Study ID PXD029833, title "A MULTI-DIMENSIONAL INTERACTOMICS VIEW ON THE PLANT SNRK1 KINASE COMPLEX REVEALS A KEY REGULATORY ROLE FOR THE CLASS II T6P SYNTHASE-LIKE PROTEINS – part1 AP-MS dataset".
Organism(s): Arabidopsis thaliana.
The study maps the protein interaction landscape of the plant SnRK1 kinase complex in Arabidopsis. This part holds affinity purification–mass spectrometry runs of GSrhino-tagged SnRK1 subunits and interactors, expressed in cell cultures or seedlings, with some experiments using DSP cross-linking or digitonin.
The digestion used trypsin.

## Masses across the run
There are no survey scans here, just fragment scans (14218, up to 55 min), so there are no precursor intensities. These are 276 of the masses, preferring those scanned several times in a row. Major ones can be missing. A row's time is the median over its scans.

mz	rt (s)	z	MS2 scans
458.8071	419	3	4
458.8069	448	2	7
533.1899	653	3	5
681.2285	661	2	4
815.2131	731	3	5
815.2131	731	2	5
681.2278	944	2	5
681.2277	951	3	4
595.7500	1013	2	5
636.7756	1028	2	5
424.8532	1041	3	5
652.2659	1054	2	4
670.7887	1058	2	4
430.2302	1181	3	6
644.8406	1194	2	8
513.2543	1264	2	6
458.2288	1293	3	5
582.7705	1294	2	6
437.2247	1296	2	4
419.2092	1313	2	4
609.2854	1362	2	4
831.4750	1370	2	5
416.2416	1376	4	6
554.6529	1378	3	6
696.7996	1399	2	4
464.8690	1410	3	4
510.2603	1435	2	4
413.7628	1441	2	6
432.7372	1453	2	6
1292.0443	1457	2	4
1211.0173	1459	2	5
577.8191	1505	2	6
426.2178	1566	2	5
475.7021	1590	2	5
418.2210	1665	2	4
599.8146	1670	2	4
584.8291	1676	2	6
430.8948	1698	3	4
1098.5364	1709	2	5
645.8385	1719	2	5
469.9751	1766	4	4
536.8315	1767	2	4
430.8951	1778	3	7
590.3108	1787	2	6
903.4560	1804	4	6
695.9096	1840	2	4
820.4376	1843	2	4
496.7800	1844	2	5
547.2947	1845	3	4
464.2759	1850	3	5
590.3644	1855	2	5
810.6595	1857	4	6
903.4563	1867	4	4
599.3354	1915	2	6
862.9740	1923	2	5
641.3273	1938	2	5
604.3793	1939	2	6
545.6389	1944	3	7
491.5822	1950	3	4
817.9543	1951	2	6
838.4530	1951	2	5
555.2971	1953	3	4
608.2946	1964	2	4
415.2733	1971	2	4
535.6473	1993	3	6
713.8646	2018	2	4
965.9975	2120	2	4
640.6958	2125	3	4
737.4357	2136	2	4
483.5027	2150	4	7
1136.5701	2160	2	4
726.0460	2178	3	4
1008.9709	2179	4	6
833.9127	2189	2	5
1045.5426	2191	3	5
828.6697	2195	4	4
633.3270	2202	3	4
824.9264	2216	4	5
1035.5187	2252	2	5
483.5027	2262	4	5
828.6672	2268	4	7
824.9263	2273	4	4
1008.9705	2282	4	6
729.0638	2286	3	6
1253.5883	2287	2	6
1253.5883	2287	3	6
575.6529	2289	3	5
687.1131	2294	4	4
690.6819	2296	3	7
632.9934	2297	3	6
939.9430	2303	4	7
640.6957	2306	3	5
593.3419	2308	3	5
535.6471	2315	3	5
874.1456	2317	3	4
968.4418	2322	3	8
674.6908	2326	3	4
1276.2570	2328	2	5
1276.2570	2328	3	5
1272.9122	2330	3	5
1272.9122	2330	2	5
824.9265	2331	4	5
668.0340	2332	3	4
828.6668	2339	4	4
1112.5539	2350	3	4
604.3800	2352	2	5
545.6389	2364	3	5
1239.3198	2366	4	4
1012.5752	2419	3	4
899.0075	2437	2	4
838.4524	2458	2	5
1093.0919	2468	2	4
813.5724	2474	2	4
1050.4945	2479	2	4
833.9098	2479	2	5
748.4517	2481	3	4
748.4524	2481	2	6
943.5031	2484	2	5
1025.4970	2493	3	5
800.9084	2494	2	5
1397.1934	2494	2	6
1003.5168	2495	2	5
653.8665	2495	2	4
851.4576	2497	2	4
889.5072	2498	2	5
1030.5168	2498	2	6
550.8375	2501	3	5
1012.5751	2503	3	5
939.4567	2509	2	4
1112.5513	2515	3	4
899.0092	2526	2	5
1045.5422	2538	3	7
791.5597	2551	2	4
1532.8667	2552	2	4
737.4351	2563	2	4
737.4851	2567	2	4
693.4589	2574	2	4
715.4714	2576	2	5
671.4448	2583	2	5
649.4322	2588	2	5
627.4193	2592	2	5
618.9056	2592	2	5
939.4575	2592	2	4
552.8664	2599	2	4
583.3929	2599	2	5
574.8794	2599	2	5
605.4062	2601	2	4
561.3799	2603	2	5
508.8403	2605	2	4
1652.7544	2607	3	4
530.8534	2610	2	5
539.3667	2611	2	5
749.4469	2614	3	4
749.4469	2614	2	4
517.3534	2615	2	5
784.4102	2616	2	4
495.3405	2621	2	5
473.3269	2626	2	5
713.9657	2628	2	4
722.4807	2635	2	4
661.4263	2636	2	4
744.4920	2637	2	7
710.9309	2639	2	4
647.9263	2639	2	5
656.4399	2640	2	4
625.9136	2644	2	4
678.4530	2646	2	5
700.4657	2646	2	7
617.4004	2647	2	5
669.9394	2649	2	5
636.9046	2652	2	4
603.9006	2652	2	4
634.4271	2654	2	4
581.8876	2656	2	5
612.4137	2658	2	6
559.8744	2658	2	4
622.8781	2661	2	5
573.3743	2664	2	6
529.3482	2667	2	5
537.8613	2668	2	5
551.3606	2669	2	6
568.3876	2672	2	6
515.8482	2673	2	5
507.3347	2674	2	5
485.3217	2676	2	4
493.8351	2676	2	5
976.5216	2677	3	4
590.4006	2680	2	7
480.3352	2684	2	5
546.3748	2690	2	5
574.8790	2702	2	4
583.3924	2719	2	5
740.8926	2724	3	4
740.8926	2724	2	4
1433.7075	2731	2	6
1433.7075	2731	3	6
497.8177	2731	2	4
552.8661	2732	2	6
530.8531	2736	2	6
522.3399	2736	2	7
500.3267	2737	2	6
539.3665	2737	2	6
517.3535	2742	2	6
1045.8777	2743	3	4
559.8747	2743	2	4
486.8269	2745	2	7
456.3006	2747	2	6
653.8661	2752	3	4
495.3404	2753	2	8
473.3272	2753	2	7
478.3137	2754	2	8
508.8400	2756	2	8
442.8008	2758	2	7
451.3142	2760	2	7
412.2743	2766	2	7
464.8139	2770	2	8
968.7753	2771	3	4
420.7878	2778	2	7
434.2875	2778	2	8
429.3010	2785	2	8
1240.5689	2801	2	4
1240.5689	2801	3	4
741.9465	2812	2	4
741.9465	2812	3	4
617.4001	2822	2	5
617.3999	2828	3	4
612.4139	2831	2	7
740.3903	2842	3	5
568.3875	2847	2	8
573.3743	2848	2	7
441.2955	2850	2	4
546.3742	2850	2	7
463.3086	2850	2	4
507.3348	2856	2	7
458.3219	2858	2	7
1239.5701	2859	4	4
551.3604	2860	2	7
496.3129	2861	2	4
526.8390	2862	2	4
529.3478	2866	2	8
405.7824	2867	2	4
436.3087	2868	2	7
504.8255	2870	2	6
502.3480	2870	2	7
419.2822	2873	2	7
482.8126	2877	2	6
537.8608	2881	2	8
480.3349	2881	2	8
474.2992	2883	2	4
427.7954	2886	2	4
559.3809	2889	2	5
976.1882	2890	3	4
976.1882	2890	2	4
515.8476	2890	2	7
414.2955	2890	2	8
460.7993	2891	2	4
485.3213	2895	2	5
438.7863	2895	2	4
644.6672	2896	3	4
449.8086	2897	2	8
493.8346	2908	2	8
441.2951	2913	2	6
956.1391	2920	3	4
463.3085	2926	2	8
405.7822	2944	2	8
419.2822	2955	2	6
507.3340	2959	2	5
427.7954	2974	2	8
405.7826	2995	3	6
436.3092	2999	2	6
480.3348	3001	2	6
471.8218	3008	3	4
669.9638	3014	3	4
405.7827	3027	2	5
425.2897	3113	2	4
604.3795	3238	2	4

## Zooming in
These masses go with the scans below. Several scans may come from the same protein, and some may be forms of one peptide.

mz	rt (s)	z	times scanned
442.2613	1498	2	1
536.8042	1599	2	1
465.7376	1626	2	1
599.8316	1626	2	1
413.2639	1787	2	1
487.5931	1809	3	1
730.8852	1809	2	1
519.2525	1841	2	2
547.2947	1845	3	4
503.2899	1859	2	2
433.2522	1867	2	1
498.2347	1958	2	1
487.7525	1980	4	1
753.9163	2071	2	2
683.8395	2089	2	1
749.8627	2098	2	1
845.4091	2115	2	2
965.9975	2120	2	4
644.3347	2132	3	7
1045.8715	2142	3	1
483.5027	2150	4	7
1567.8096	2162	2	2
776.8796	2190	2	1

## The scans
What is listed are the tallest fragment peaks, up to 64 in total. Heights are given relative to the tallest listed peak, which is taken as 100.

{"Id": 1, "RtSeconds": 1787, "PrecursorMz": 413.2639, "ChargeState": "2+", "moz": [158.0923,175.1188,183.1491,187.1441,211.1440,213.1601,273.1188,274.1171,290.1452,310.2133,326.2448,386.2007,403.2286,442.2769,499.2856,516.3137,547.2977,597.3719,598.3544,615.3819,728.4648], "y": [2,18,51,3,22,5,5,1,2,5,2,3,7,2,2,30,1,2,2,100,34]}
Peak identities: y_1 +R at 175.1188, y_2 +D at 290.1452, y_3 +I at 403.2286, y_4 +L at 516.3137, y_5 +V at 615.3819, y_6 +I at 728.4648, b_2 +PI at 211.1440, b_3 +V at 310.2133, y_1-NH3 at 158.0923, y_2-NH3 at 273.1188, y_3-NH3 at 386.2007, y_4-NH3 at 499.2856, y_5-H2O at 597.3719, y_5-NH3 at 598.3544, a_2 at 183.1491, int(IV) at 213.1601, int(IVL) at 326.2448
Putative IDs:
1. PIVLIDR (99%)

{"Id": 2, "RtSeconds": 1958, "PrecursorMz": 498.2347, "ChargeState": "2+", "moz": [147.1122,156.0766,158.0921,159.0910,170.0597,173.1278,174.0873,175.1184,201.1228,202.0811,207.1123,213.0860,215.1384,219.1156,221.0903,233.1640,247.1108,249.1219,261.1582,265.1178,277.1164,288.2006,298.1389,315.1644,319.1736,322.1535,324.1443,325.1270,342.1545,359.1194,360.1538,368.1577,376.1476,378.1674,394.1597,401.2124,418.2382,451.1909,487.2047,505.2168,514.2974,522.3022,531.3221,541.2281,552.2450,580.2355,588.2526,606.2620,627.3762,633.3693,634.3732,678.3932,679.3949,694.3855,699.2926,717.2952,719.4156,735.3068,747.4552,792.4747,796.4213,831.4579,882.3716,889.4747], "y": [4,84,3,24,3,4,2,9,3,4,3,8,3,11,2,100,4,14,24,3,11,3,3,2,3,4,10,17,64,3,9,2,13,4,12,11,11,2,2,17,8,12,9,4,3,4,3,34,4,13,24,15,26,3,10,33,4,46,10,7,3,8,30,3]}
Peak identities: y_1 +H at 156.0766, y_2 +W at 342.1545, y_3 +Y at 505.2168, y_4 +T at 606.2620, y_5 +E at 735.3068, y_5²⁺ at 368.1577, y_6 +F at 882.3716, b_2 +LF at 261.1582, y_2-H2O at 324.1443, y_3-H2O at 487.2047, y_4-H2O at 588.2526, y_5-H2O at 717.2952, a_2 at 233.1640, int(FE-CO) at 249.1219, int(TY) at 265.1178, int(FE) at 277.1164, int(ETY-H2O) at 376.1476, int(ETY) at 394.1597, int(FETY) at 541.2281, int(ETYW) at 580.2355, immonium W at 159.0910
Putative IDs:
1. LFETYWH (99%)

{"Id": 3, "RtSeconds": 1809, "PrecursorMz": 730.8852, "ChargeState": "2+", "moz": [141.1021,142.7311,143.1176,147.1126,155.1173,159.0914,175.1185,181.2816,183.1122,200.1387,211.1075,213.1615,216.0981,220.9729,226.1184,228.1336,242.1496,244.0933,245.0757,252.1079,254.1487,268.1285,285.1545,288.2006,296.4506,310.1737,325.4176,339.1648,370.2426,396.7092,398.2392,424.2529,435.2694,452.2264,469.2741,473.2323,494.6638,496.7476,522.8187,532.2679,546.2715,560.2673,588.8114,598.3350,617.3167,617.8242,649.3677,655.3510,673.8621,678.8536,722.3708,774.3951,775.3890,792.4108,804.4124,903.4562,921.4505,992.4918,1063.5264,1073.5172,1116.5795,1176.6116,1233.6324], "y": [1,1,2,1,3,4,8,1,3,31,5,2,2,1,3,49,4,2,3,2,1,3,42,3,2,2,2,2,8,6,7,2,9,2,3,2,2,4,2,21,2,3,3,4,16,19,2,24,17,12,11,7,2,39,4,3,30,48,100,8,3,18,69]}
Peak identities: y_1 +R at 175.1185, y_2 +I at 288.2006, y_3 +F at 435.2694, y_4 +Y at 598.3350, y_5 +G at 655.3510, y_6 +H at 792.4108, y_6²⁺ at 396.7092, y_7 +E at 921.4505, y_8 +A at 992.4918, y_8²⁺ at 496.7476, y_9 +A at 1063.5264, y_9²⁺ at 532.2679, y_10 +I at 1176.6116, y_10²⁺ at 588.8114, y_11 +G at 1233.6324, y_11²⁺ at 617.3167, y_12²⁺ +L at 673.8621, b_2 +NL at 228.1336, b_3 +G at 285.1545, b_4 +I at 398.2392, b_5 +A at 469.2741, y_6-NH3 at 775.3890, y_7-H2O²⁺ at 452.2264, b_2-NH3 at 211.1075, b_3-NH3 at 268.1285, a_2 at 200.1387, a_4 at 370.2426, precursor-NH3²⁺ at 722.3708, int(GIA) at 242.1496, y_11²⁺ 13C at 617.8242
Putative IDs:
1. NLGIAAEHGYFIR (50%)
2. NLGLAAEHGYFIR (50%)

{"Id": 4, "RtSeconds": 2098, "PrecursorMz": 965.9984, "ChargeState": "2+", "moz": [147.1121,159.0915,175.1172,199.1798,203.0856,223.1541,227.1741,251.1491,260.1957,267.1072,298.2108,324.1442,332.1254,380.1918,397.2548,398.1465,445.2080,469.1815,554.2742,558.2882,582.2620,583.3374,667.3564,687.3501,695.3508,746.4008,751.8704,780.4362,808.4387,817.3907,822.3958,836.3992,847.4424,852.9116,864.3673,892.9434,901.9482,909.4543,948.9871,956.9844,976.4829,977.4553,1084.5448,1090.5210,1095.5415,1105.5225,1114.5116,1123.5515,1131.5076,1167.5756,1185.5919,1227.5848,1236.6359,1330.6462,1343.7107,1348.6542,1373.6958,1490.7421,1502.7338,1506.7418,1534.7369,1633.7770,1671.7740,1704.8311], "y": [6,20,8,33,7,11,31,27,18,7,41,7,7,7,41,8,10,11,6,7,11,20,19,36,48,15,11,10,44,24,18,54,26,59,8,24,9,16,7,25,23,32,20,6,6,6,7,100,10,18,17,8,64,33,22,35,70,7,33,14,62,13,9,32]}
Peak identities: y_1 +K at 147.1121, y_2 +L at 260.1957, y_3 +H at 397.2548, y_4 +W at 583.3374, y_5 +Y at 746.4008, y_6 +T at 847.4424, y_7 +E at 976.4829, y_8 +F at 1123.5515, y_9 +L at 1236.6359, y_10 +H at 1373.6958, y_10²⁺ at 687.3501, y_11 +E at 1502.7338, y_11²⁺ at 751.8704, y_12 +M at 1633.7770, y_12²⁺ at 817.3907, y_13²⁺ +A at 852.9116, y_14²⁺ +I at 909.4543, b_2 +LI at 227.1741, b_3 +A at 298.2108, b_5 +ME at 558.2882, b_6 +H at 695.3508, b_7 +L at 808.4387, b_9 +FE at 1084.5448, b_10 +T at 1185.5919, b_11 +Y at 1348.6542, b_12 +W at 1534.7369, b_13²⁺ +H at 836.3992, b_14²⁺ +L at 892.9434, b_10-H2O at 1167.5756, b_11-H2O at 1330.6462, a_2 at 199.1798, a_6 at 667.3564, a_7 at 780.4362, a_12 at 1506.7418, precursor-H2O²⁺ at 956.9844, int(AM) at 203.0856, int(HL-CO) at 223.1541, int(HL) at 251.1491, int(EH) at 267.1072, int(WH) at 324.1442, int(AME) at 332.1254, int(EHL) at 380.1918, int(MEH) at 398.1465, int(IAME) at 445.2080, int(AMEH) at 469.1815, immonium W at 159.0915
Putative IDs:
1. LIAMEHLFETYWHLK (99%)

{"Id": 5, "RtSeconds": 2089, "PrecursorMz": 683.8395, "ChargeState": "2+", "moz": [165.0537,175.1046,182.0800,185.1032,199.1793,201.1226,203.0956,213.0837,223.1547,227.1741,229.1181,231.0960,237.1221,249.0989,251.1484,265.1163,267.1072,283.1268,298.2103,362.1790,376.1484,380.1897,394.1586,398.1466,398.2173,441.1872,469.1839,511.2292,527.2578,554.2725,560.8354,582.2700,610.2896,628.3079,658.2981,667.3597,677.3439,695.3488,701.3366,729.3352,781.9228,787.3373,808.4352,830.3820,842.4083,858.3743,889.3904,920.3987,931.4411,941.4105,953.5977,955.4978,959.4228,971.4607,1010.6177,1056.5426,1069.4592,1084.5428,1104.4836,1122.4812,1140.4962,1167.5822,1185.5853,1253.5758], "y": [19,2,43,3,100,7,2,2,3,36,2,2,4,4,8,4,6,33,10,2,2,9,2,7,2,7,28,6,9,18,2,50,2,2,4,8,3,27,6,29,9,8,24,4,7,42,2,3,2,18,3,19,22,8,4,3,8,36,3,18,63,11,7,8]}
Against scan 4, this peptide measures about 564.32 Da lighter. The peaks in common include that scan's b_2, b_3, b_6, b_7, b_9 and b_10. Moved by the same mass: scan 4's y_5 to 182.0800 (y_1 here), y_6 to 283.1268 (y_2 here), y_12 to 1069.4592 (y_8 here).
Peak identities: y_1 +Y at 182.0800, y_2 +T at 283.1268, y_8 at 1069.4592, y_9 +A at 1140.4962, y_10 +I at 1253.5758, b_2 +LI at 227.1741, b_3 +A at 298.2103, b_6 +MEH at 695.3488, b_7 +L at 808.4352, b_8 +F at 955.4978, b_9 +E at 1084.5428, b_10 +T at 1185.5853, y_2-H2O at 265.1163, y_3-H2O at 394.1586, y_9-H2O at 1122.4812, b_6-H2O at 677.3439, b_10-H2O at 1167.5822, a_2 at 199.1793, a_6 at 667.3597, a_9 at 1056.5426, int(ET-H2O) at 213.0837, int(HL-CO) at 223.1547, int(ET) at 231.0960, int(EH-H2O) at 249.0989, int(HL) at 251.1484, int(EH) at 267.1072, int(EHL-H2O) at 362.1790, int(EHL) at 380.1897, int(MEH) at 398.1466, int(HLF) at 398.2173, int(AMEH) at 469.1839, int(MEHL) at 511.2292, int(EHLF) at 527.2578
Putative IDs:
1. LIAMEHLFETY (99%)

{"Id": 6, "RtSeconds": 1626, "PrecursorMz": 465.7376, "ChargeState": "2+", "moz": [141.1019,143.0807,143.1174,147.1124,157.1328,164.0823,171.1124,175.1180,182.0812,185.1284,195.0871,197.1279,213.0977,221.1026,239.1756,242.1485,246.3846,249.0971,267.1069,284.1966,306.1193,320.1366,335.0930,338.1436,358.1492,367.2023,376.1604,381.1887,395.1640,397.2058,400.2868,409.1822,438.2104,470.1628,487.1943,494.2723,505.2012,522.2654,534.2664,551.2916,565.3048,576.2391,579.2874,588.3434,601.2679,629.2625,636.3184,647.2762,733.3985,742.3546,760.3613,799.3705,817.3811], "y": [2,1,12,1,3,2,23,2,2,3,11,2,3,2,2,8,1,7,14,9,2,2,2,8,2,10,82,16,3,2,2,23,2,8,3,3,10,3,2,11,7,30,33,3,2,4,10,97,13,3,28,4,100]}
Peak identities: y_1 +Y at 182.0812, y_3 +HG at 376.1604, y_4 +E at 505.2012, y_5 +A at 576.2391, y_6 +A at 647.2762, y_7 +I at 760.3613, y_8 +G at 817.3811, b_2 +IG at 171.1124, b_3 +I at 284.1966, y_3-H2O at 358.1492, y_4-H2O at 487.1943, y_6-H2O at 629.2625, y_7-H2O at 742.3546, y_8-H2O at 799.3705, a_2 at 143.1174, int(AA) at 143.0807, int(IA-CO) at 157.1328, int(IA) at 185.1284, int(HG) at 195.0871, int(GIA) at 242.1485, int(EH-H2O) at 249.0971, int(EH) at 267.1069, int(AEH-H2O) at 320.1366, int(AEH) at 338.1436, int(AEHG) at 395.1640, int(AAEH) at 409.1822
Putative IDs:
1. IGIAAEHGY (35%)
2. LGIAAEHGY (30%)
3. LGLAAEHGY (30%)

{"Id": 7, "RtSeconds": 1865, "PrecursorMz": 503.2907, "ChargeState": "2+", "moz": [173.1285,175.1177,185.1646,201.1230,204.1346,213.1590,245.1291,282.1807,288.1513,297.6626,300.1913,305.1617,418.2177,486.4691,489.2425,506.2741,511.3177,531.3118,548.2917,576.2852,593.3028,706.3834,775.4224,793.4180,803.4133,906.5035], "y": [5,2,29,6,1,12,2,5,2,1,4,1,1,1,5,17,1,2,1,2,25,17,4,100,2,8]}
Peak identities: y_1 +R at 175.1177, y_4 +PSF at 506.2741, y_5 +S at 593.3028, y_6 +L at 706.3834, y_7 +S at 793.4180, y_8 +L at 906.5035, b_2 +VL at 213.1590, b_3 +S at 300.1913, y_2-NH3 at 305.1617, y_4-NH3 at 489.2425, y_4-NH3²⁺ at 245.1291, y_5-H2O²⁺ at 288.1513, b_3-H2O at 282.1807, a_2 at 185.1646, int(LS-CO) at 173.1285, int(LS) at 201.1230
Putative IDs:
1. VLSLSPSFR (99%)

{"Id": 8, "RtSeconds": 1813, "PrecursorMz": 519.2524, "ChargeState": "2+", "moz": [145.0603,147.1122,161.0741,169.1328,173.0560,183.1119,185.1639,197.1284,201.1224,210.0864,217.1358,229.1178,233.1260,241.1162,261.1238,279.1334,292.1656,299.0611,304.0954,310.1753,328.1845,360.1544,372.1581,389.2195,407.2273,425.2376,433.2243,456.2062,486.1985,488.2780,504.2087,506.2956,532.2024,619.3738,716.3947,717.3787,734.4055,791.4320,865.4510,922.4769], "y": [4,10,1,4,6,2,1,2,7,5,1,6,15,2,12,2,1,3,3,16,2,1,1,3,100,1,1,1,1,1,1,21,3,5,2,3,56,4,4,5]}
Peak identities: y_1 +K at 147.1122, y_2 +Y at 310.1753, y_3 +P at 407.2273, y_4 +V at 506.2956, y_5 +L at 619.3738, y_6 +N[+0.9840] at 734.4055, y_7 +M at 865.4510, y_7²⁺ at 433.2243, y_8 +G at 922.4769, b_2 +DG at 173.0560, b_3 +M at 304.0954, b_5 +N[+0.9840]L at 532.2024, y_2-H2O at 292.1656, y_3-H2O at 389.2195, y_6-NH3 at 717.3787, a_2 at 145.0603, a_5 at 504.2087, int(VP-CO) at 169.1328, int(VP) at 197.1284, int(N[+0.9840]L-CO) at 201.1224, int(N[+0.9840]L) at 229.1178, int(PY-CO) at 233.1260, int(PY) at 261.1238, int(N[+0.9840]LV) at 328.1845, int(MN[+0.9840]L) at 360.1544, int(N[+0.9840]LVP) at 425.2376
Putative IDs:
1. DGMN[+0.9840]LVPYK (99%)

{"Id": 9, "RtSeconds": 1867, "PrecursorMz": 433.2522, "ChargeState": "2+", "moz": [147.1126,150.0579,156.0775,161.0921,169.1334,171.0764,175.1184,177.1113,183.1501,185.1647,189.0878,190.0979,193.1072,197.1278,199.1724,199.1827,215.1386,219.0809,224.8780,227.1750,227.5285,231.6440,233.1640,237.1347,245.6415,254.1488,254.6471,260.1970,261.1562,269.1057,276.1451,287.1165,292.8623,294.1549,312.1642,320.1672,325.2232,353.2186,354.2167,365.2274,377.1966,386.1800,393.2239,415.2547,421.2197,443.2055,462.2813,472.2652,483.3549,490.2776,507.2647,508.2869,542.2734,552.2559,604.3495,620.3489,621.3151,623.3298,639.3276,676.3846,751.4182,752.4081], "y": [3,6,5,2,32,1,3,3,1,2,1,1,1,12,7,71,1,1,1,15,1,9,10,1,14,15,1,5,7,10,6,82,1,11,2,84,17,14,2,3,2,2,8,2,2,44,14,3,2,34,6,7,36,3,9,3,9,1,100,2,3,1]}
Peak identities: y_1 +M at 150.0579, y_2 +H at 287.1165, y_4 +GV at 443.2055, y_5 +V at 542.2734, y_6 +P at 639.3276, y_6²⁺ at 320.1672, y_7 +L at 752.4081, b_2 +IL at 227.1750, y_2-H2O at 269.1057, a_2 at 199.1827, int(PV-CO) at 169.1334, int(PV) at 197.1278, int(VH) at 237.1347, int(PVG) at 254.1488, int(GVH) at 294.1549, int(PVGV) at 353.2186, int(VGVH) at 393.2239, int(PVGVH) at 490.2776
Putative IDs:
1. ILPVGVHM (99%)

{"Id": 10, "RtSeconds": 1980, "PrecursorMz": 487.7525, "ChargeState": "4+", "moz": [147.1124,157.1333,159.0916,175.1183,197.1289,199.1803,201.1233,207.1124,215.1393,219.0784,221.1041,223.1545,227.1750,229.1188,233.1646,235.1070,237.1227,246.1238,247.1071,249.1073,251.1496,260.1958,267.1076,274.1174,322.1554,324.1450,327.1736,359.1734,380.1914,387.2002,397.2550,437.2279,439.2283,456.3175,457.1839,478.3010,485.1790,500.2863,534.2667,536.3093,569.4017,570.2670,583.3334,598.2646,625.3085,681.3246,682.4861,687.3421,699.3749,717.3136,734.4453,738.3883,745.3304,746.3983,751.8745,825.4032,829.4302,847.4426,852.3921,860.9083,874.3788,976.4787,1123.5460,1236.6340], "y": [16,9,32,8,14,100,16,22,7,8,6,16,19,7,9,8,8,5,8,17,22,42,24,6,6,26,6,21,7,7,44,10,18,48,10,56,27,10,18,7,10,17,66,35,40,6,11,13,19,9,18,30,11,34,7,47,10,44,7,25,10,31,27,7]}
Peak identities: y_1 +K at 147.1124, y_2 +L at 260.1958, y_3 +H at 397.2550, y_4 +W at 583.3334, y_5 +Y at 746.3983, y_6 +T at 847.4426, y_7 +E at 976.4787, y_8 +F at 1123.5460, y_9 +L at 1236.6340, y_10²⁺ +H at 687.3421, y_11²⁺ +E at 751.8745, y_13²⁺ +AM[+15.9949] at 860.9083, b_2 +LI at 227.1750, y_6-H2O at 829.4302, y_13-NH3²⁺ at 852.3921, a_2 at 199.1803, int(AM[+15.9949]) at 219.0784, int(HL-CO) at 223.1545, int(HL) at 251.1496, int(EH) at 267.1076, int(WH) at 324.1450, int(EHL) at 380.1914, int(WHL) at 437.2279, int(AM[+15.9949]EH) at 485.1790, immonium W at 159.0916
Putative IDs:
1. LIAM[+15.9949]EHLFETYWHLK selected as M+1 (99%)

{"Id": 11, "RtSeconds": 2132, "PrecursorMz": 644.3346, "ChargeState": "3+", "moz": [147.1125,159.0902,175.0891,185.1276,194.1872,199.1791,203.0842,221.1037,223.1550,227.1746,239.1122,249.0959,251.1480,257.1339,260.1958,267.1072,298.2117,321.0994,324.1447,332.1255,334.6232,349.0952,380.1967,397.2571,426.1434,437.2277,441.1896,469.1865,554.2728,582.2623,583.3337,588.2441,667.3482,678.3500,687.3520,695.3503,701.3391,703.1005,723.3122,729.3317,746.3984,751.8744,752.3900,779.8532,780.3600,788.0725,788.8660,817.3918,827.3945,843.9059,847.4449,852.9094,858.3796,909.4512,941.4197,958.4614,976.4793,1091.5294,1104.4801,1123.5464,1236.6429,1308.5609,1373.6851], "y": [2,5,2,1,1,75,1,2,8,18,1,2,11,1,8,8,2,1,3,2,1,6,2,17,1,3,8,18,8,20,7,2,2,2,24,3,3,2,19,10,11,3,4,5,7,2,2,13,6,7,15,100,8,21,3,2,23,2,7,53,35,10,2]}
The same neutral mass as scan 4, at another charge. The peaks in common include scan 4's y_8, y_9, y_10, y_10²⁺, y_11²⁺, y_12²⁺, y_13²⁺ and y_14²⁺.
Peak identities: y_1 +K at 147.1125, y_2 +L at 260.1958, y_3 +H at 397.2571, y_4 +W at 583.3337, y_5 +Y at 746.3984, y_6 +T at 847.4449, y_7 +E at 976.4793, y_8 +F at 1123.5464, y_9 +L at 1236.6429, y_10 +H at 1373.6851, y_10²⁺ at 687.3520, y_11²⁺ +E at 751.8744, y_12²⁺ +M at 817.3918, y_13²⁺ +A at 852.9094, y_14²⁺ +I at 909.4512, b_2 +LI at 227.1746, b_3 +A at 298.2117, b_6 +MEH at 695.3503, y_10-H2O²⁺ at 678.3500, y_13-H2O²⁺ at 843.9059, b_13-H2O²⁺ at 827.3945, a_2 at 199.1791, int(AM-CO) at 175.0891, int(IA) at 185.1276, int(AM) at 203.0842, int(HL-CO) at 223.1550, int(EH-CO) at 239.1122, int(EH-H2O) at 249.0959, int(HL) at 251.1480, int(EH) at 267.1072, int(WH) at 324.1447, int(AME) at 332.1255, int(WHL) at 437.2277, int(AMEH) at 469.1865, immonium W at 159.0902
Putative IDs:
1. LIAMEHLFETYWHLK (99%)

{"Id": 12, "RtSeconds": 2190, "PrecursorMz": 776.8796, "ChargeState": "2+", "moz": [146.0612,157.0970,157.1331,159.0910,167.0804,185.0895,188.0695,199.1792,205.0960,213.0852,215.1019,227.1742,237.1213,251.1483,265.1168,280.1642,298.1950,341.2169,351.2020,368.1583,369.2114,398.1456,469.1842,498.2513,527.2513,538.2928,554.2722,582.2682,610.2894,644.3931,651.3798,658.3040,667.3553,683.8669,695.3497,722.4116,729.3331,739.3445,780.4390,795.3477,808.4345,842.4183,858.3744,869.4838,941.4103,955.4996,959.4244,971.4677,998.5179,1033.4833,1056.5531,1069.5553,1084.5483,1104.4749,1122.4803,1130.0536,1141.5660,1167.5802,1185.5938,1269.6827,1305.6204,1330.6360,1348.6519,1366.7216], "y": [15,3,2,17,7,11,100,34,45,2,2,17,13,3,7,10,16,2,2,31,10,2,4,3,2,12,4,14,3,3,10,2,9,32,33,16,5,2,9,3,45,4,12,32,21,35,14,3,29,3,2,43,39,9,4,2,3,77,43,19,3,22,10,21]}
Relative to scan 5, the neutral mass is about 186.08 Da heavier. Recurring here: scan 5's b_2, b_6, b_7, b_8, b_9 and b_10. Moved by the same mass: scan 5's y_1 to 368.1583 (y_2 here).
Peak identities: y_1 +W at 205.0960, y_2 +Y at 368.1583, b_2 +LI at 227.1742, b_6 at 695.3497, b_7 +L at 808.4345, b_8 +F at 955.4996, b_9 +E at 1084.5483, b_10 +T at 1185.5938, b_11 +Y at 1348.6519, b_10-H2O at 1167.5802, b_11-H2O at 1330.6360, a_2 at 199.1792, a_6 at 667.3553, a_7 at 780.4390, a_9 at 1056.5531, int(TY-CO) at 237.1213, int(HL) at 251.1483, int(TY) at 265.1168, int(MEH) at 398.1456, int(AMEH) at 469.1842, immonium W at 159.0910
Putative IDs:
1. LIAMEHLFETYW (99%)

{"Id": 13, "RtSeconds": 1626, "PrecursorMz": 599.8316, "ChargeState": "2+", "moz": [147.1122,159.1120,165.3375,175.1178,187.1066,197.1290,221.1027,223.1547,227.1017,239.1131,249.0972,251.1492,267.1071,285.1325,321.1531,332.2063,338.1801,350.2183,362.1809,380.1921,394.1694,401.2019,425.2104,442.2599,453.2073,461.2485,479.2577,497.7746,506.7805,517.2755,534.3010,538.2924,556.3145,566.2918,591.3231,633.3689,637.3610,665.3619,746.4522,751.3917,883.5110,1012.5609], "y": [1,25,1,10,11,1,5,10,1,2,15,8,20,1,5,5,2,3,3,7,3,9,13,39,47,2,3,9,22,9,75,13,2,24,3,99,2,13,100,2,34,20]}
Peak identities: y_1 +R at 175.1178, y_2 +Y at 338.1801, y_4 +PV at 534.3010, y_5 +V at 633.3689, y_6 +I at 746.4522, y_7 +H at 883.5110, y_7²⁺ at 442.2599, y_8 +E at 1012.5609, y_8²⁺ at 506.7805, y_9²⁺ +V at 556.3145, b_2 +SV at 187.1066, b_4 +EH at 453.2073, b_5 +I at 566.2918, b_6 +V at 665.3619, y_2-NH3 at 321.1531, y_4-NH3 at 517.2755, y_8-H2O²⁺ at 497.7746, a_2 at 159.1120, a_4 at 425.2104, a_5 at 538.2924, a_6 at 637.3610, int(VP) at 197.1290, int(HI-CO) at 223.1547, int(EH-CO) at 239.1131, int(EH-H2O) at 249.0972, int(HI) at 251.1492, int(EH) at 267.1071, int(HIV) at 350.2183, int(EHI-H2O) at 362.1809, int(EHI) at 380.1921, int(VEHI) at 479.2577
Putative IDs:
1. SVEHIVPVYR (99%)

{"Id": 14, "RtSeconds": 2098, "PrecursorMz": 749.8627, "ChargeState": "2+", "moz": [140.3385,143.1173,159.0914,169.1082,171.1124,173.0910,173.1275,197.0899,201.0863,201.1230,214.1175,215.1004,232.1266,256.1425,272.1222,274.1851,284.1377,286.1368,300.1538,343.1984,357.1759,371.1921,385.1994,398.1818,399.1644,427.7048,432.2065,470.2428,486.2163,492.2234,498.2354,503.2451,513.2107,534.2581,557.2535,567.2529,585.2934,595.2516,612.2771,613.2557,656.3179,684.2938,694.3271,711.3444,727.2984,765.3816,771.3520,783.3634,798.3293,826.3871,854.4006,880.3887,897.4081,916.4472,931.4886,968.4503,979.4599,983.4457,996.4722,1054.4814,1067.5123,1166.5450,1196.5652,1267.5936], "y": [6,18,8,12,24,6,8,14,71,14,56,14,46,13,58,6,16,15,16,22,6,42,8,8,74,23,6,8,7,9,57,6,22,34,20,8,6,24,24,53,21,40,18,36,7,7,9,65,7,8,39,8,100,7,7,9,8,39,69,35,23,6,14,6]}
Peak identities: y_2 +VN at 232.1266, y_4 +EA at 432.2065, y_5 +A at 503.2451, b_2 +VN at 214.1175, b_5 +PWD at 612.2771, b_6 +V at 711.3444, b_8 +DA at 897.4081, b_9 +V at 996.4722, b_10 +A at 1067.5123, b_11 +E at 1196.5652, b_12 +A at 1267.5936, y_2-NH3 at 215.1004, y_3-NH3 at 286.1368, y_5-NH3 at 486.2163, y_6-NH3 at 585.2934, y_7-NH3 at 656.3179, y_8-NH3 at 771.3520, b_2-NH3 at 197.0899, b_5-NH3 at 595.2516, b_6-NH3 at 694.3271, b_8-NH3 at 880.3887, b_9-NH3 at 979.4599, int(AEA) at 272.1222, int(VAE) at 300.1538, int(DAVA) at 357.1759, int(AVAE) at 371.1921, int(NPW) at 398.1818, int(PWD) at 399.1644, int(PWDV) at 498.2354, int(NPWD) at 513.2107, int(PWDVD) at 613.2557, int(PWDVDA) at 684.2938, immonium W at 159.0914
Putative IDs:
1. VNPWDVDAVAEAVN (99%)

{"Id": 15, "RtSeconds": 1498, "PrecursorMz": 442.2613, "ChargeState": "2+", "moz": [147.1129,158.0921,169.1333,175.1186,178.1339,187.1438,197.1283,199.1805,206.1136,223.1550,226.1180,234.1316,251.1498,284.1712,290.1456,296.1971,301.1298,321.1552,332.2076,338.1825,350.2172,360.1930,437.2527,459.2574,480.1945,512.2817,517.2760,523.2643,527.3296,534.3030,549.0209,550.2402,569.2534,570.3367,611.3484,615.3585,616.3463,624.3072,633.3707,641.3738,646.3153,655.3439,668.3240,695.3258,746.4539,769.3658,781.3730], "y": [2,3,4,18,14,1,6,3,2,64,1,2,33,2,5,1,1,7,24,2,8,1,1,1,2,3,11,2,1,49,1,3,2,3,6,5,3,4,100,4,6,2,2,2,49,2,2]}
Relative to scan 13, this peptide measures about 315.14 Da lighter. Shared peaks include that scan's y_1, y_2, y_4, y_5 and y_6. Shifted by that mass: scan 13's b_5 to 251.1498 (b_2 here), b_6 to 350.2172 (b_3 here).
Peak identities: y_1 +R at 175.1186, y_2 +Y at 338.1825, y_3 +V at 437.2527, y_4 +P at 534.3030, y_5 +V at 633.3707, y_6 +I at 746.4539, b_2 +HI at 251.1498, b_3 +V at 350.2172, y_1-NH3 at 158.0921, y_2-NH3 at 321.1552, y_4-NH3 at 517.2760, y_5-NH3 at 616.3463, b_3-H2O at 332.2076, a_2 at 223.1550, int(VP-CO) at 169.1333, int(VP) at 197.1283, int(VPV) at 296.1971, int(PVY) at 360.1930, int(VPVY) at 459.2574
Putative IDs:
1. HIVPVYR (99%)

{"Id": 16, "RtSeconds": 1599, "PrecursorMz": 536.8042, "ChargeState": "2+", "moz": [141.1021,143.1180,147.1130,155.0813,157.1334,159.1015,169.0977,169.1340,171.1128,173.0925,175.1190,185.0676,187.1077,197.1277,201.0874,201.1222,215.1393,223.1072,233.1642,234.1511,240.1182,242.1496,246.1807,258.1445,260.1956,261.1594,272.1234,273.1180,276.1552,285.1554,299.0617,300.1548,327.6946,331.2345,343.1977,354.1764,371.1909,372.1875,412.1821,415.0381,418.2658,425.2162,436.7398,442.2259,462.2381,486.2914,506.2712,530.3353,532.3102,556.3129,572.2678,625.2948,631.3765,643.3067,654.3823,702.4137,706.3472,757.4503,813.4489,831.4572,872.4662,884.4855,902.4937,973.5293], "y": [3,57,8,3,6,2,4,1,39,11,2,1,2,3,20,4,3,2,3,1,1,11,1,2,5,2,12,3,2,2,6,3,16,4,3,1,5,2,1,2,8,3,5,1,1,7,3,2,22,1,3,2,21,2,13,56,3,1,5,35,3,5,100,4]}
Peak identities: y_1 +K at 147.1130, y_2 +L at 260.1956, y_3 +A at 331.2345, y_4 +S at 418.2658, y_5 +N at 532.3102, y_6 +V at 631.3765, y_7 +A at 702.4137, y_8 +E at 831.4572, y_9 +A at 902.4937, b_2 +AV at 171.1128, b_3 +A at 242.1496, b_4 +E at 371.1909, b_5 +A at 442.2259, y_5-NH3²⁺ at 258.1445, y_7-NH3²⁺ at 343.1977, y_8-H2O at 813.4489, y_9-H2O at 884.4855, a_2 at 143.1180, int(AE-CO) at 173.0925, int(AE) at 201.0874, int(AEA) at 272.1234, int(NSA) at 273.1180, int(AVN) at 285.1554, int(VAE) at 300.1548, int(AVNS) at 372.1875
Putative IDs:
1. AVAEAVNSALK (99%)

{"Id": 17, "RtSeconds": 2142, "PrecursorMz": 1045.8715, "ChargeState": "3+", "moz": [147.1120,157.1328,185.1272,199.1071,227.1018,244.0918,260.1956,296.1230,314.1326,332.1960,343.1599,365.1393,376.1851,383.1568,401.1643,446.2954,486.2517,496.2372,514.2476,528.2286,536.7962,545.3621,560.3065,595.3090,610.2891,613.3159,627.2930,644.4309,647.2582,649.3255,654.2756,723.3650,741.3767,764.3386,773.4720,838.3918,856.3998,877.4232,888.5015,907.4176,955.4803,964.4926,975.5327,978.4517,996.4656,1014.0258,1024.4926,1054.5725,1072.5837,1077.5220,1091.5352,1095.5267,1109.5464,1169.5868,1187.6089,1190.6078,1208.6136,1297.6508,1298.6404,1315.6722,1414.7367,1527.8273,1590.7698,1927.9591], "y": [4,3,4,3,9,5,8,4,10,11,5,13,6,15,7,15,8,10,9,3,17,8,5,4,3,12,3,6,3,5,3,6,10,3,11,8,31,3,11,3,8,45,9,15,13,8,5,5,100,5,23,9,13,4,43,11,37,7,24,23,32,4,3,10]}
Peak identities: y_1 +K at 147.1120, y_2 +L at 260.1956, y_4 +SV at 446.2954, y_5 +V at 545.3621, y_6 +V at 644.4309, y_7 +E at 773.4720, y_8 +N[+0.9840] at 888.5015, y_9 +S at 975.5327, y_10 +P at 1072.5837, y_10²⁺ at 536.7962, y_11 +D at 1187.6089, y_12 +Q at 1315.6722, y_13 +V at 1414.7367, y_14 +I at 1527.8273, y_18²⁺ at 964.4926, y_19²⁺ +V at 1014.0258, b_2 +AI at 185.1272, b_3 +F at 332.1960, b_5 +LD at 560.3065, b_6 +Y at 723.3650, b_7 +D at 838.3918, b_9 +GT at 996.4656, b_10 +L at 1109.5464, b_11 +V at 1208.6136, y_10-H2O at 1054.5725, y_12-H2O at 1297.6508, y_12-NH3 at 1298.6404, y_18-H2O²⁺ at 955.4803, b_9-H2O at 978.4517, b_10-H2O at 1091.5352, b_11-H2O at 1190.6078, b_15-H2O at 1590.7698, a_2 at 157.1328, int(PE-CO) at 199.1071, int(PE) at 227.1018, int(QD) at 244.0918, int(PES-H2O) at 296.1230, int(PES) at 314.1326, int(VQD) at 343.1599, int(FLD) at 376.1851, int(PESS) at 401.1643, int(PESSI) at 514.2476, int(PSN[+0.9840]EV) at 528.2286, int(PESSIV) at 613.3159, int(PSN[+0.9840]EVV) at 627.2930
Putative IDs:
1. AIFLDYDGTLVPESSIVQDPSN[+0.9840]EVVSVLK (99%)

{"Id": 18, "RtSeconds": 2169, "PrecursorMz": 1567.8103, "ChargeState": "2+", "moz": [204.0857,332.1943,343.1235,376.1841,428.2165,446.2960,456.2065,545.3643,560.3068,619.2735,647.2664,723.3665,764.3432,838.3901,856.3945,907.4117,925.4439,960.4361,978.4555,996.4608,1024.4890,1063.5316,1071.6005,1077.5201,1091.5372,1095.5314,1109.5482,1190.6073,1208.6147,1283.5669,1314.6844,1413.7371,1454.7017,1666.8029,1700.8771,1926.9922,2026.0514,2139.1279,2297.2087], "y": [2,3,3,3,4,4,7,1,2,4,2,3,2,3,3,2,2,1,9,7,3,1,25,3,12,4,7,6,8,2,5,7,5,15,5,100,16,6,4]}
Against scan 17, this peptide measures about 0.99 Da lighter. Shared peaks include scan 17's b_5, b_6, b_7, b_9, b_10, b_11, y_4 and y_5. Moved by the same mass: scan 17's y_10 to 1071.6005, y_12 to 1314.6844, y_13 to 1413.7371.
Peak identities: y_4 at 446.2960, y_5 +V at 545.3643, y_10 at 1071.6005, y_12 +QD at 1314.6844, y_13 +V at 1413.7371, y_16 +SSI at 1700.8771, y_18 +PE at 1926.9922, y_19 +V at 2026.0514, y_20 +L at 2139.1279, y_22 +GT at 2297.2087, b_3 +AIF at 332.1943, b_5 +LD at 560.3068, b_6 +Y at 723.3665, b_7 +D at 838.3901, b_9 +GT at 996.4608, b_10 +L at 1109.5482, b_11 +V at 1208.6147, b_9-H2O at 978.4555, b_10-H2O at 1091.5372, b_11-H2O at 1190.6073, int(FLD) at 376.1841
Putative IDs:
1. AIFLDYDGTLVPESSIVQDPSNEVVSVLK (90%)

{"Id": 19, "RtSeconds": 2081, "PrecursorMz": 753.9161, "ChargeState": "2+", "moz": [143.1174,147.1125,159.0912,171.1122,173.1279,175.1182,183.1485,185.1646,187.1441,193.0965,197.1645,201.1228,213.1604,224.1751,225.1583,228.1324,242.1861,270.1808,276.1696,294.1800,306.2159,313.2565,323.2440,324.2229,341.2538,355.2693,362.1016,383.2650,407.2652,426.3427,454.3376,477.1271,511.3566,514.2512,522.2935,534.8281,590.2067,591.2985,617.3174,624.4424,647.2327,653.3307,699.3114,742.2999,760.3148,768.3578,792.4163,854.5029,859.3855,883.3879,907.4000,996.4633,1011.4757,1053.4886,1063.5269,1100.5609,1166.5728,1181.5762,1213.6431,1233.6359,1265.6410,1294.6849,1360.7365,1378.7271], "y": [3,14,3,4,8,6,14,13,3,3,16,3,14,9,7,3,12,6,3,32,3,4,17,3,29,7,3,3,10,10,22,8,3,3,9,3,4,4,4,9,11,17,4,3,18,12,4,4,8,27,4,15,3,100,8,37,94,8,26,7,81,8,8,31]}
Peak identities: y_1 +K at 147.1125, y_2 +F at 294.1800, y_3 +I at 407.2652, y_4 +D at 522.2935, y_5 +M at 653.3307, y_6 +D at 768.3578, y_7 +D at 883.3879, y_8 +I at 996.4633, y_9 +G at 1053.4886, y_10 +L at 1166.5728, y_11 +V at 1265.6410, y_12 +L at 1378.7271, b_2 +KL at 242.1861, b_3 +V at 341.2538, b_4 +L at 454.3376, b_5 +G at 511.3566, b_6 +I at 624.4424, b_8 +DD at 854.5029, b_10 +MD at 1100.5609, b_11 +I at 1213.6431, y_2-H2O at 276.1696, b_2-H2O at 224.1751, b_2-NH3 at 225.1583, b_3-H2O at 323.2440, b_3-NH3 at 324.2229, a_3 at 313.2565, a_4 at 426.3427, int(LG-CO) at 143.1174, int(LG) at 171.1122, int(LV-CO) at 185.1646, int(LV) at 213.1604, int(VLG) at 270.1808, int(DDM) at 362.1016, int(LVLG) at 383.2650, int(DDMD) at 477.1271
Putative IDs:
1. KLVLGIDDMDIFK (99%)

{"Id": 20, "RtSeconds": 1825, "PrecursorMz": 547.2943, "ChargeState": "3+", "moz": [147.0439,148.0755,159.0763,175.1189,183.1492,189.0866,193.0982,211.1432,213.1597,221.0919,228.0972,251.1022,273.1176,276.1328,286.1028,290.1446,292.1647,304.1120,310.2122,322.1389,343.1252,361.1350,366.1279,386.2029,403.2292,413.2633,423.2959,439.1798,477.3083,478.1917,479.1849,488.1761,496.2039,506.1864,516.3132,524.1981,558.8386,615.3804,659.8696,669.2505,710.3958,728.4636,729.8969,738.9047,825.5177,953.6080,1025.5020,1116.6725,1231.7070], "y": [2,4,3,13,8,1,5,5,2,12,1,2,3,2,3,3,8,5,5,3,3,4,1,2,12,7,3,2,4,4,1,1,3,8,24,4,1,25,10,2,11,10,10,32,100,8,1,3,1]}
Against scan 1, the neutral mass is about 814.35 Da heavier. Shared peaks include scan 1's y_1, y_2, y_3, y_4, y_5 and y_6. Moved by the same mass: that scan's b_2 to 1025.5020 (b_9 here).
Peak identities: y_1 +R at 175.1189, y_2 +D at 290.1446, y_3 +I at 403.2292, y_4 +L at 516.3132, y_5 +V at 615.3804, y_6 +I at 728.4636, y_7 +P at 825.5177, y_7²⁺ at 413.2633, y_8 +K at 953.6080, y_8²⁺ at 477.3083, y_9 +Y at 1116.6725, y_9²⁺ at 558.8386, y_10 +D at 1231.7070, y_11²⁺ +S at 659.8696, y_12²⁺ +T at 710.3958, y_13²⁺ +G at 738.9047, b_2 +YG at 221.0919, b_3 +T at 322.1389, b_5 +SD at 524.1981, b_9 at 1025.5020, y_2-NH3 at 273.1176, y_3-NH3 at 386.2029, y_13-H2O²⁺ at 729.8969, b_5-H2O at 506.1864, b_6-H2O at 669.2505, a_2 at 193.0982, a_5 at 496.2039, int(GT) at 159.0763, int(PI-CO) at 183.1492, int(TS) at 189.0866, int(PI) at 211.1432, int(IV) at 213.1597, int(TSD-H2O) at 286.1028, int(YK) at 292.1647, int(TSD) at 304.1120, int(PIV) at 310.2122, int(GTSD) at 361.1350, int(SDY) at 366.1279, int(PIVL) at 423.2959
Putative IDs:
1. YGTSDYKPIVLIDR (99%)

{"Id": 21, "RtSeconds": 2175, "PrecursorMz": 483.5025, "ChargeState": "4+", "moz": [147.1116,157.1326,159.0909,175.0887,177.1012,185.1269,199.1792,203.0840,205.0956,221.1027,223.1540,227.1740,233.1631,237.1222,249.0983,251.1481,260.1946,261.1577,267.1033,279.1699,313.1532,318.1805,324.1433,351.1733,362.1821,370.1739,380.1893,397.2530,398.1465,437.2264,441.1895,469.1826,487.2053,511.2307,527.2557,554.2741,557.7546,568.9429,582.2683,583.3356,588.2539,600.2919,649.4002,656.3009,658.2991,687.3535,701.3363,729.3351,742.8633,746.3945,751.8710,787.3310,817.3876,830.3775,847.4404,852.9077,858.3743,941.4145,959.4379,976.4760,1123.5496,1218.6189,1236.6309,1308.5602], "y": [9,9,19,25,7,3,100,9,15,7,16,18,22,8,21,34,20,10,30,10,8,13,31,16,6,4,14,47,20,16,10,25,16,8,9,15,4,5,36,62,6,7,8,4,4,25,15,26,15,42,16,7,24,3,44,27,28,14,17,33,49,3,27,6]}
The same neutral mass as scan 11, at another charge. The peaks in common include scan 11's y_6, y_7, y_8, y_9, y_10²⁺, y_11²⁺, y_12²⁺ and y_13²⁺.
Peak identities: y_1 +K at 147.1116, y_2 +L at 260.1946, y_3 +H at 397.2530, y_4 +W at 583.3356, y_5 +Y at 746.3945, y_6 +T at 847.4404, y_7 +E at 976.4760, y_8 +F at 1123.5496, y_9 +L at 1236.6309, y_10²⁺ +H at 687.3535, y_11²⁺ +E at 751.8710, y_12²⁺ +M at 817.3876, y_13²⁺ +A at 852.9077, y_13³⁺ at 568.9429, b_2 +LI at 227.1740, y_9-H2O at 1218.6189, y_11-H2O²⁺ at 742.8633, a_2 at 199.1792, int(IA-CO) at 157.1326, int(AM-CO) at 175.0887, int(IA) at 185.1269, int(AM) at 203.0840, int(HL-CO) at 223.1540, int(LF-CO) at 233.1631, int(HL) at 251.1481, int(LF) at 261.1577, int(WH) at 324.1433, int(EHL-H2O) at 362.1821, int(EHL) at 380.1893, int(MEH) at 398.1465, int(WHL) at 437.2264, int(AMEH) at 469.1826, int(YWH) at 487.2053, int(MEHL) at 511.2307, int(EHLF) at 527.2557, int(TYWH) at 588.2539, int(YWHL) at 600.2919, immonium W at 159.0909
Putative IDs:
1. LIAMEHLFETYWHLK (99%)

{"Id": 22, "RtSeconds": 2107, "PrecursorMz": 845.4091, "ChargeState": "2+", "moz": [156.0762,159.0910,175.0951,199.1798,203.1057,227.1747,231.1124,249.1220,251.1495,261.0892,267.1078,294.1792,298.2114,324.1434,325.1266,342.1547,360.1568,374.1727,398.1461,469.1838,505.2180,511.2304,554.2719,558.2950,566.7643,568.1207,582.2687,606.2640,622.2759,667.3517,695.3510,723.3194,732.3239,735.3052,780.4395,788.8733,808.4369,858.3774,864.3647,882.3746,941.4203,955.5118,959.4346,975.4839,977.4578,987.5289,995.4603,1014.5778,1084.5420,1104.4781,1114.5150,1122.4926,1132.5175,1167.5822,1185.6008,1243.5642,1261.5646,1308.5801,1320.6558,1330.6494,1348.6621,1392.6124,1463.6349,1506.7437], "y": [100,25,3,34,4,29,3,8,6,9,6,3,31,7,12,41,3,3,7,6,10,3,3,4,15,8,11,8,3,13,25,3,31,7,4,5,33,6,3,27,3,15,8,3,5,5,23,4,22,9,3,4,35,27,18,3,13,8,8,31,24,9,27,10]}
Against scan 12, the neutral mass is about 137.06 Da heavier. Shared peaks include that scan's b_2, b_6, b_7, b_8, b_9, b_10 and b_11. Shifted by that mass: that scan's y_1 to 342.1547 (y_2 here), y_2 to 505.2180 (y_3 here).
Peak identities: y_1 +H at 156.0762, y_2 +W at 342.1547, y_3 +Y at 505.2180, y_4 +T at 606.2640, y_5 +E at 735.3052, y_6 +F at 882.3746, y_7 +L at 995.4603, y_8 +H at 1132.5175, y_8²⁺ at 566.7643, y_9 +E at 1261.5646, y_10 +M at 1392.6124, y_11 +A at 1463.6349, y_11²⁺ at 732.3239, y_12²⁺ +I at 788.8733, b_2 +LI at 227.1747, b_3 +A at 298.2114, b_5 +ME at 558.2950, b_6 +H at 695.3510, b_7 +L at 808.4369, b_8 +F at 955.5118, b_9 +E at 1084.5420, b_10 +T at 1185.6008, b_11 +Y at 1348.6621, y_2-H2O at 324.1434, y_6-H2O at 864.3647, y_7-H2O at 977.4578, y_8-H2O at 1114.5150, y_9-H2O at 1243.5642, y_9-H2O²⁺ at 622.2759, y_11-H2O²⁺ at 723.3194, b_10-H2O at 1167.5822, b_11-H2O at 1330.6494, a_2 at 199.1798, a_7 at 780.4395, a_11 at 1320.6558, int(HL) at 251.1495, int(ME) at 261.0892, int(EH) at 267.1078, int(MEH) at 398.1461, int(AMEH) at 469.1838, int(MEHL) at 511.2304, immonium W at 159.0910
Putative IDs:
1. LIAMEHLFETYWH (99%)

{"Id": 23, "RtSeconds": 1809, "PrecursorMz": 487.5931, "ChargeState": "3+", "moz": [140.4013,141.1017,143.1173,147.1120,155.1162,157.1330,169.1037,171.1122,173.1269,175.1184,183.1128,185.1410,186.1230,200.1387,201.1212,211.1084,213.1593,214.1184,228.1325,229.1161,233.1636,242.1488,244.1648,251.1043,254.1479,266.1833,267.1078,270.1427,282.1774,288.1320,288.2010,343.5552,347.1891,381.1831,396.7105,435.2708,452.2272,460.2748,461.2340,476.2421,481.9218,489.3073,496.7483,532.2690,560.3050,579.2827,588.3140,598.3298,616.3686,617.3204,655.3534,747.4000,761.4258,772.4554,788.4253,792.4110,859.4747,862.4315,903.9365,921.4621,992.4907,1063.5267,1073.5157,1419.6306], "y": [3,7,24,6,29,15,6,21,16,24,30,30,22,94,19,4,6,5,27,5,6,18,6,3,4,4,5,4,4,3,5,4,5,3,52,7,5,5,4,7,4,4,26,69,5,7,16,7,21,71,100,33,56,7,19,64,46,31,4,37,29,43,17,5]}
Peak identities: y_1 +R at 175.1184, y_2 +I at 288.2010, y_3 +F at 435.2708, y_4 +Y at 598.3298, y_5 +G at 655.3534, y_6 +H at 792.4110, y_6²⁺ at 396.7105, y_7 +E at 921.4621, y_7²⁺ at 461.2340, y_8 +A at 992.4907, y_8²⁺ at 496.7483, y_9 +A at 1063.5267, y_9²⁺ at 532.2690, y_11²⁺ +GI at 617.3204, b_2 +NL at 228.1325, y_7-H2O²⁺ at 452.2272, b_2-NH3 at 211.1084, a_2 at 200.1387, precursor-NH3³⁺ at 481.9218, int(LG-CO) at 143.1173, int(LG) at 171.1122, int(GIA) at 242.1488, int(EH) at 267.1078
Putative IDs:
1. NLGIAAEHGYFIR (50%)
2. NLGLAAEHGYFIR (50%)

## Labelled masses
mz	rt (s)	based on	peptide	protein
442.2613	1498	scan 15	HIVPVYR	TPS8
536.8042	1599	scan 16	AVAEAVNSALK	TPS8
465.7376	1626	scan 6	IGIAAEHGY (I or L uncertain)	TPS8 (or a close relative)
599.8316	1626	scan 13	SVEHIVPVYR	TPS8
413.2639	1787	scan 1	PIVLIDR	TPS8
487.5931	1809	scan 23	NLGIAAEHGYFIR (I or L uncertain)	TPS8 (or a close relative)
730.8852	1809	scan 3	NLGIAAEHGYFIR (I or L uncertain)	TPS8 (or a close relative)
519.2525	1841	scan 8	DGMN[+0.9840]LVPYK	TPS8 (or a close relative)
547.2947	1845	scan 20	YGTSDYKPIVLIDR	TPS8
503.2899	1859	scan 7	VLSLSPSFR	TPS8 (or a close relative)
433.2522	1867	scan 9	ILPVGVHM	TPS8
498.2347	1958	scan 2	LFETYWH	TPS8 (or a close relative)
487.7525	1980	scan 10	LIAM[+15.9949]EHLFETYWHLK selected as M+1	TPS8
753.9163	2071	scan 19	KLVLGIDDMDIFK	TPS8
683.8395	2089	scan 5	LIAMEHLFETY	TPS8
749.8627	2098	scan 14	VNPWDVDAVAEAVN	TPS8 (or a close relative)
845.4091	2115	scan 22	LIAMEHLFETYWH	TPS8
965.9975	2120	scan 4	LIAMEHLFETYWHLK	TPS8
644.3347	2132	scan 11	LIAMEHLFETYWHLK	TPS8
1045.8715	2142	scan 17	AIFLDYDGTLVPESSIVQDPSN[+0.9840]EVVSVLK	TPS8
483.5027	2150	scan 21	LIAMEHLFETYWHLK	TPS8
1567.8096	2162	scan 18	AIFLDYDGTLVPESSIVQDPSNEVVSVLK	TPS8
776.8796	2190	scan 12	LIAMEHLFETYW	TPS8

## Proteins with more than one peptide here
- Scans 1, 2, 3, 4, 5, 6, 7, 8, 9, 10, 11, 12, 13, 14, 15, 16, 17, 18, 19, 20, 21, 22 and 23: 18 peptides of Probable alpha,alpha-trehalose-phosphate synthase [UDP-forming] 8 (TPS8, Q0WUI9). These scans cover residues 299-306, 333-345, 351-365, 402-415, 439-447, 489-506, 562-570, 573-582, 588-616 and 646-658 of its 856 residues. 6 of the peptides could also come from a close relative.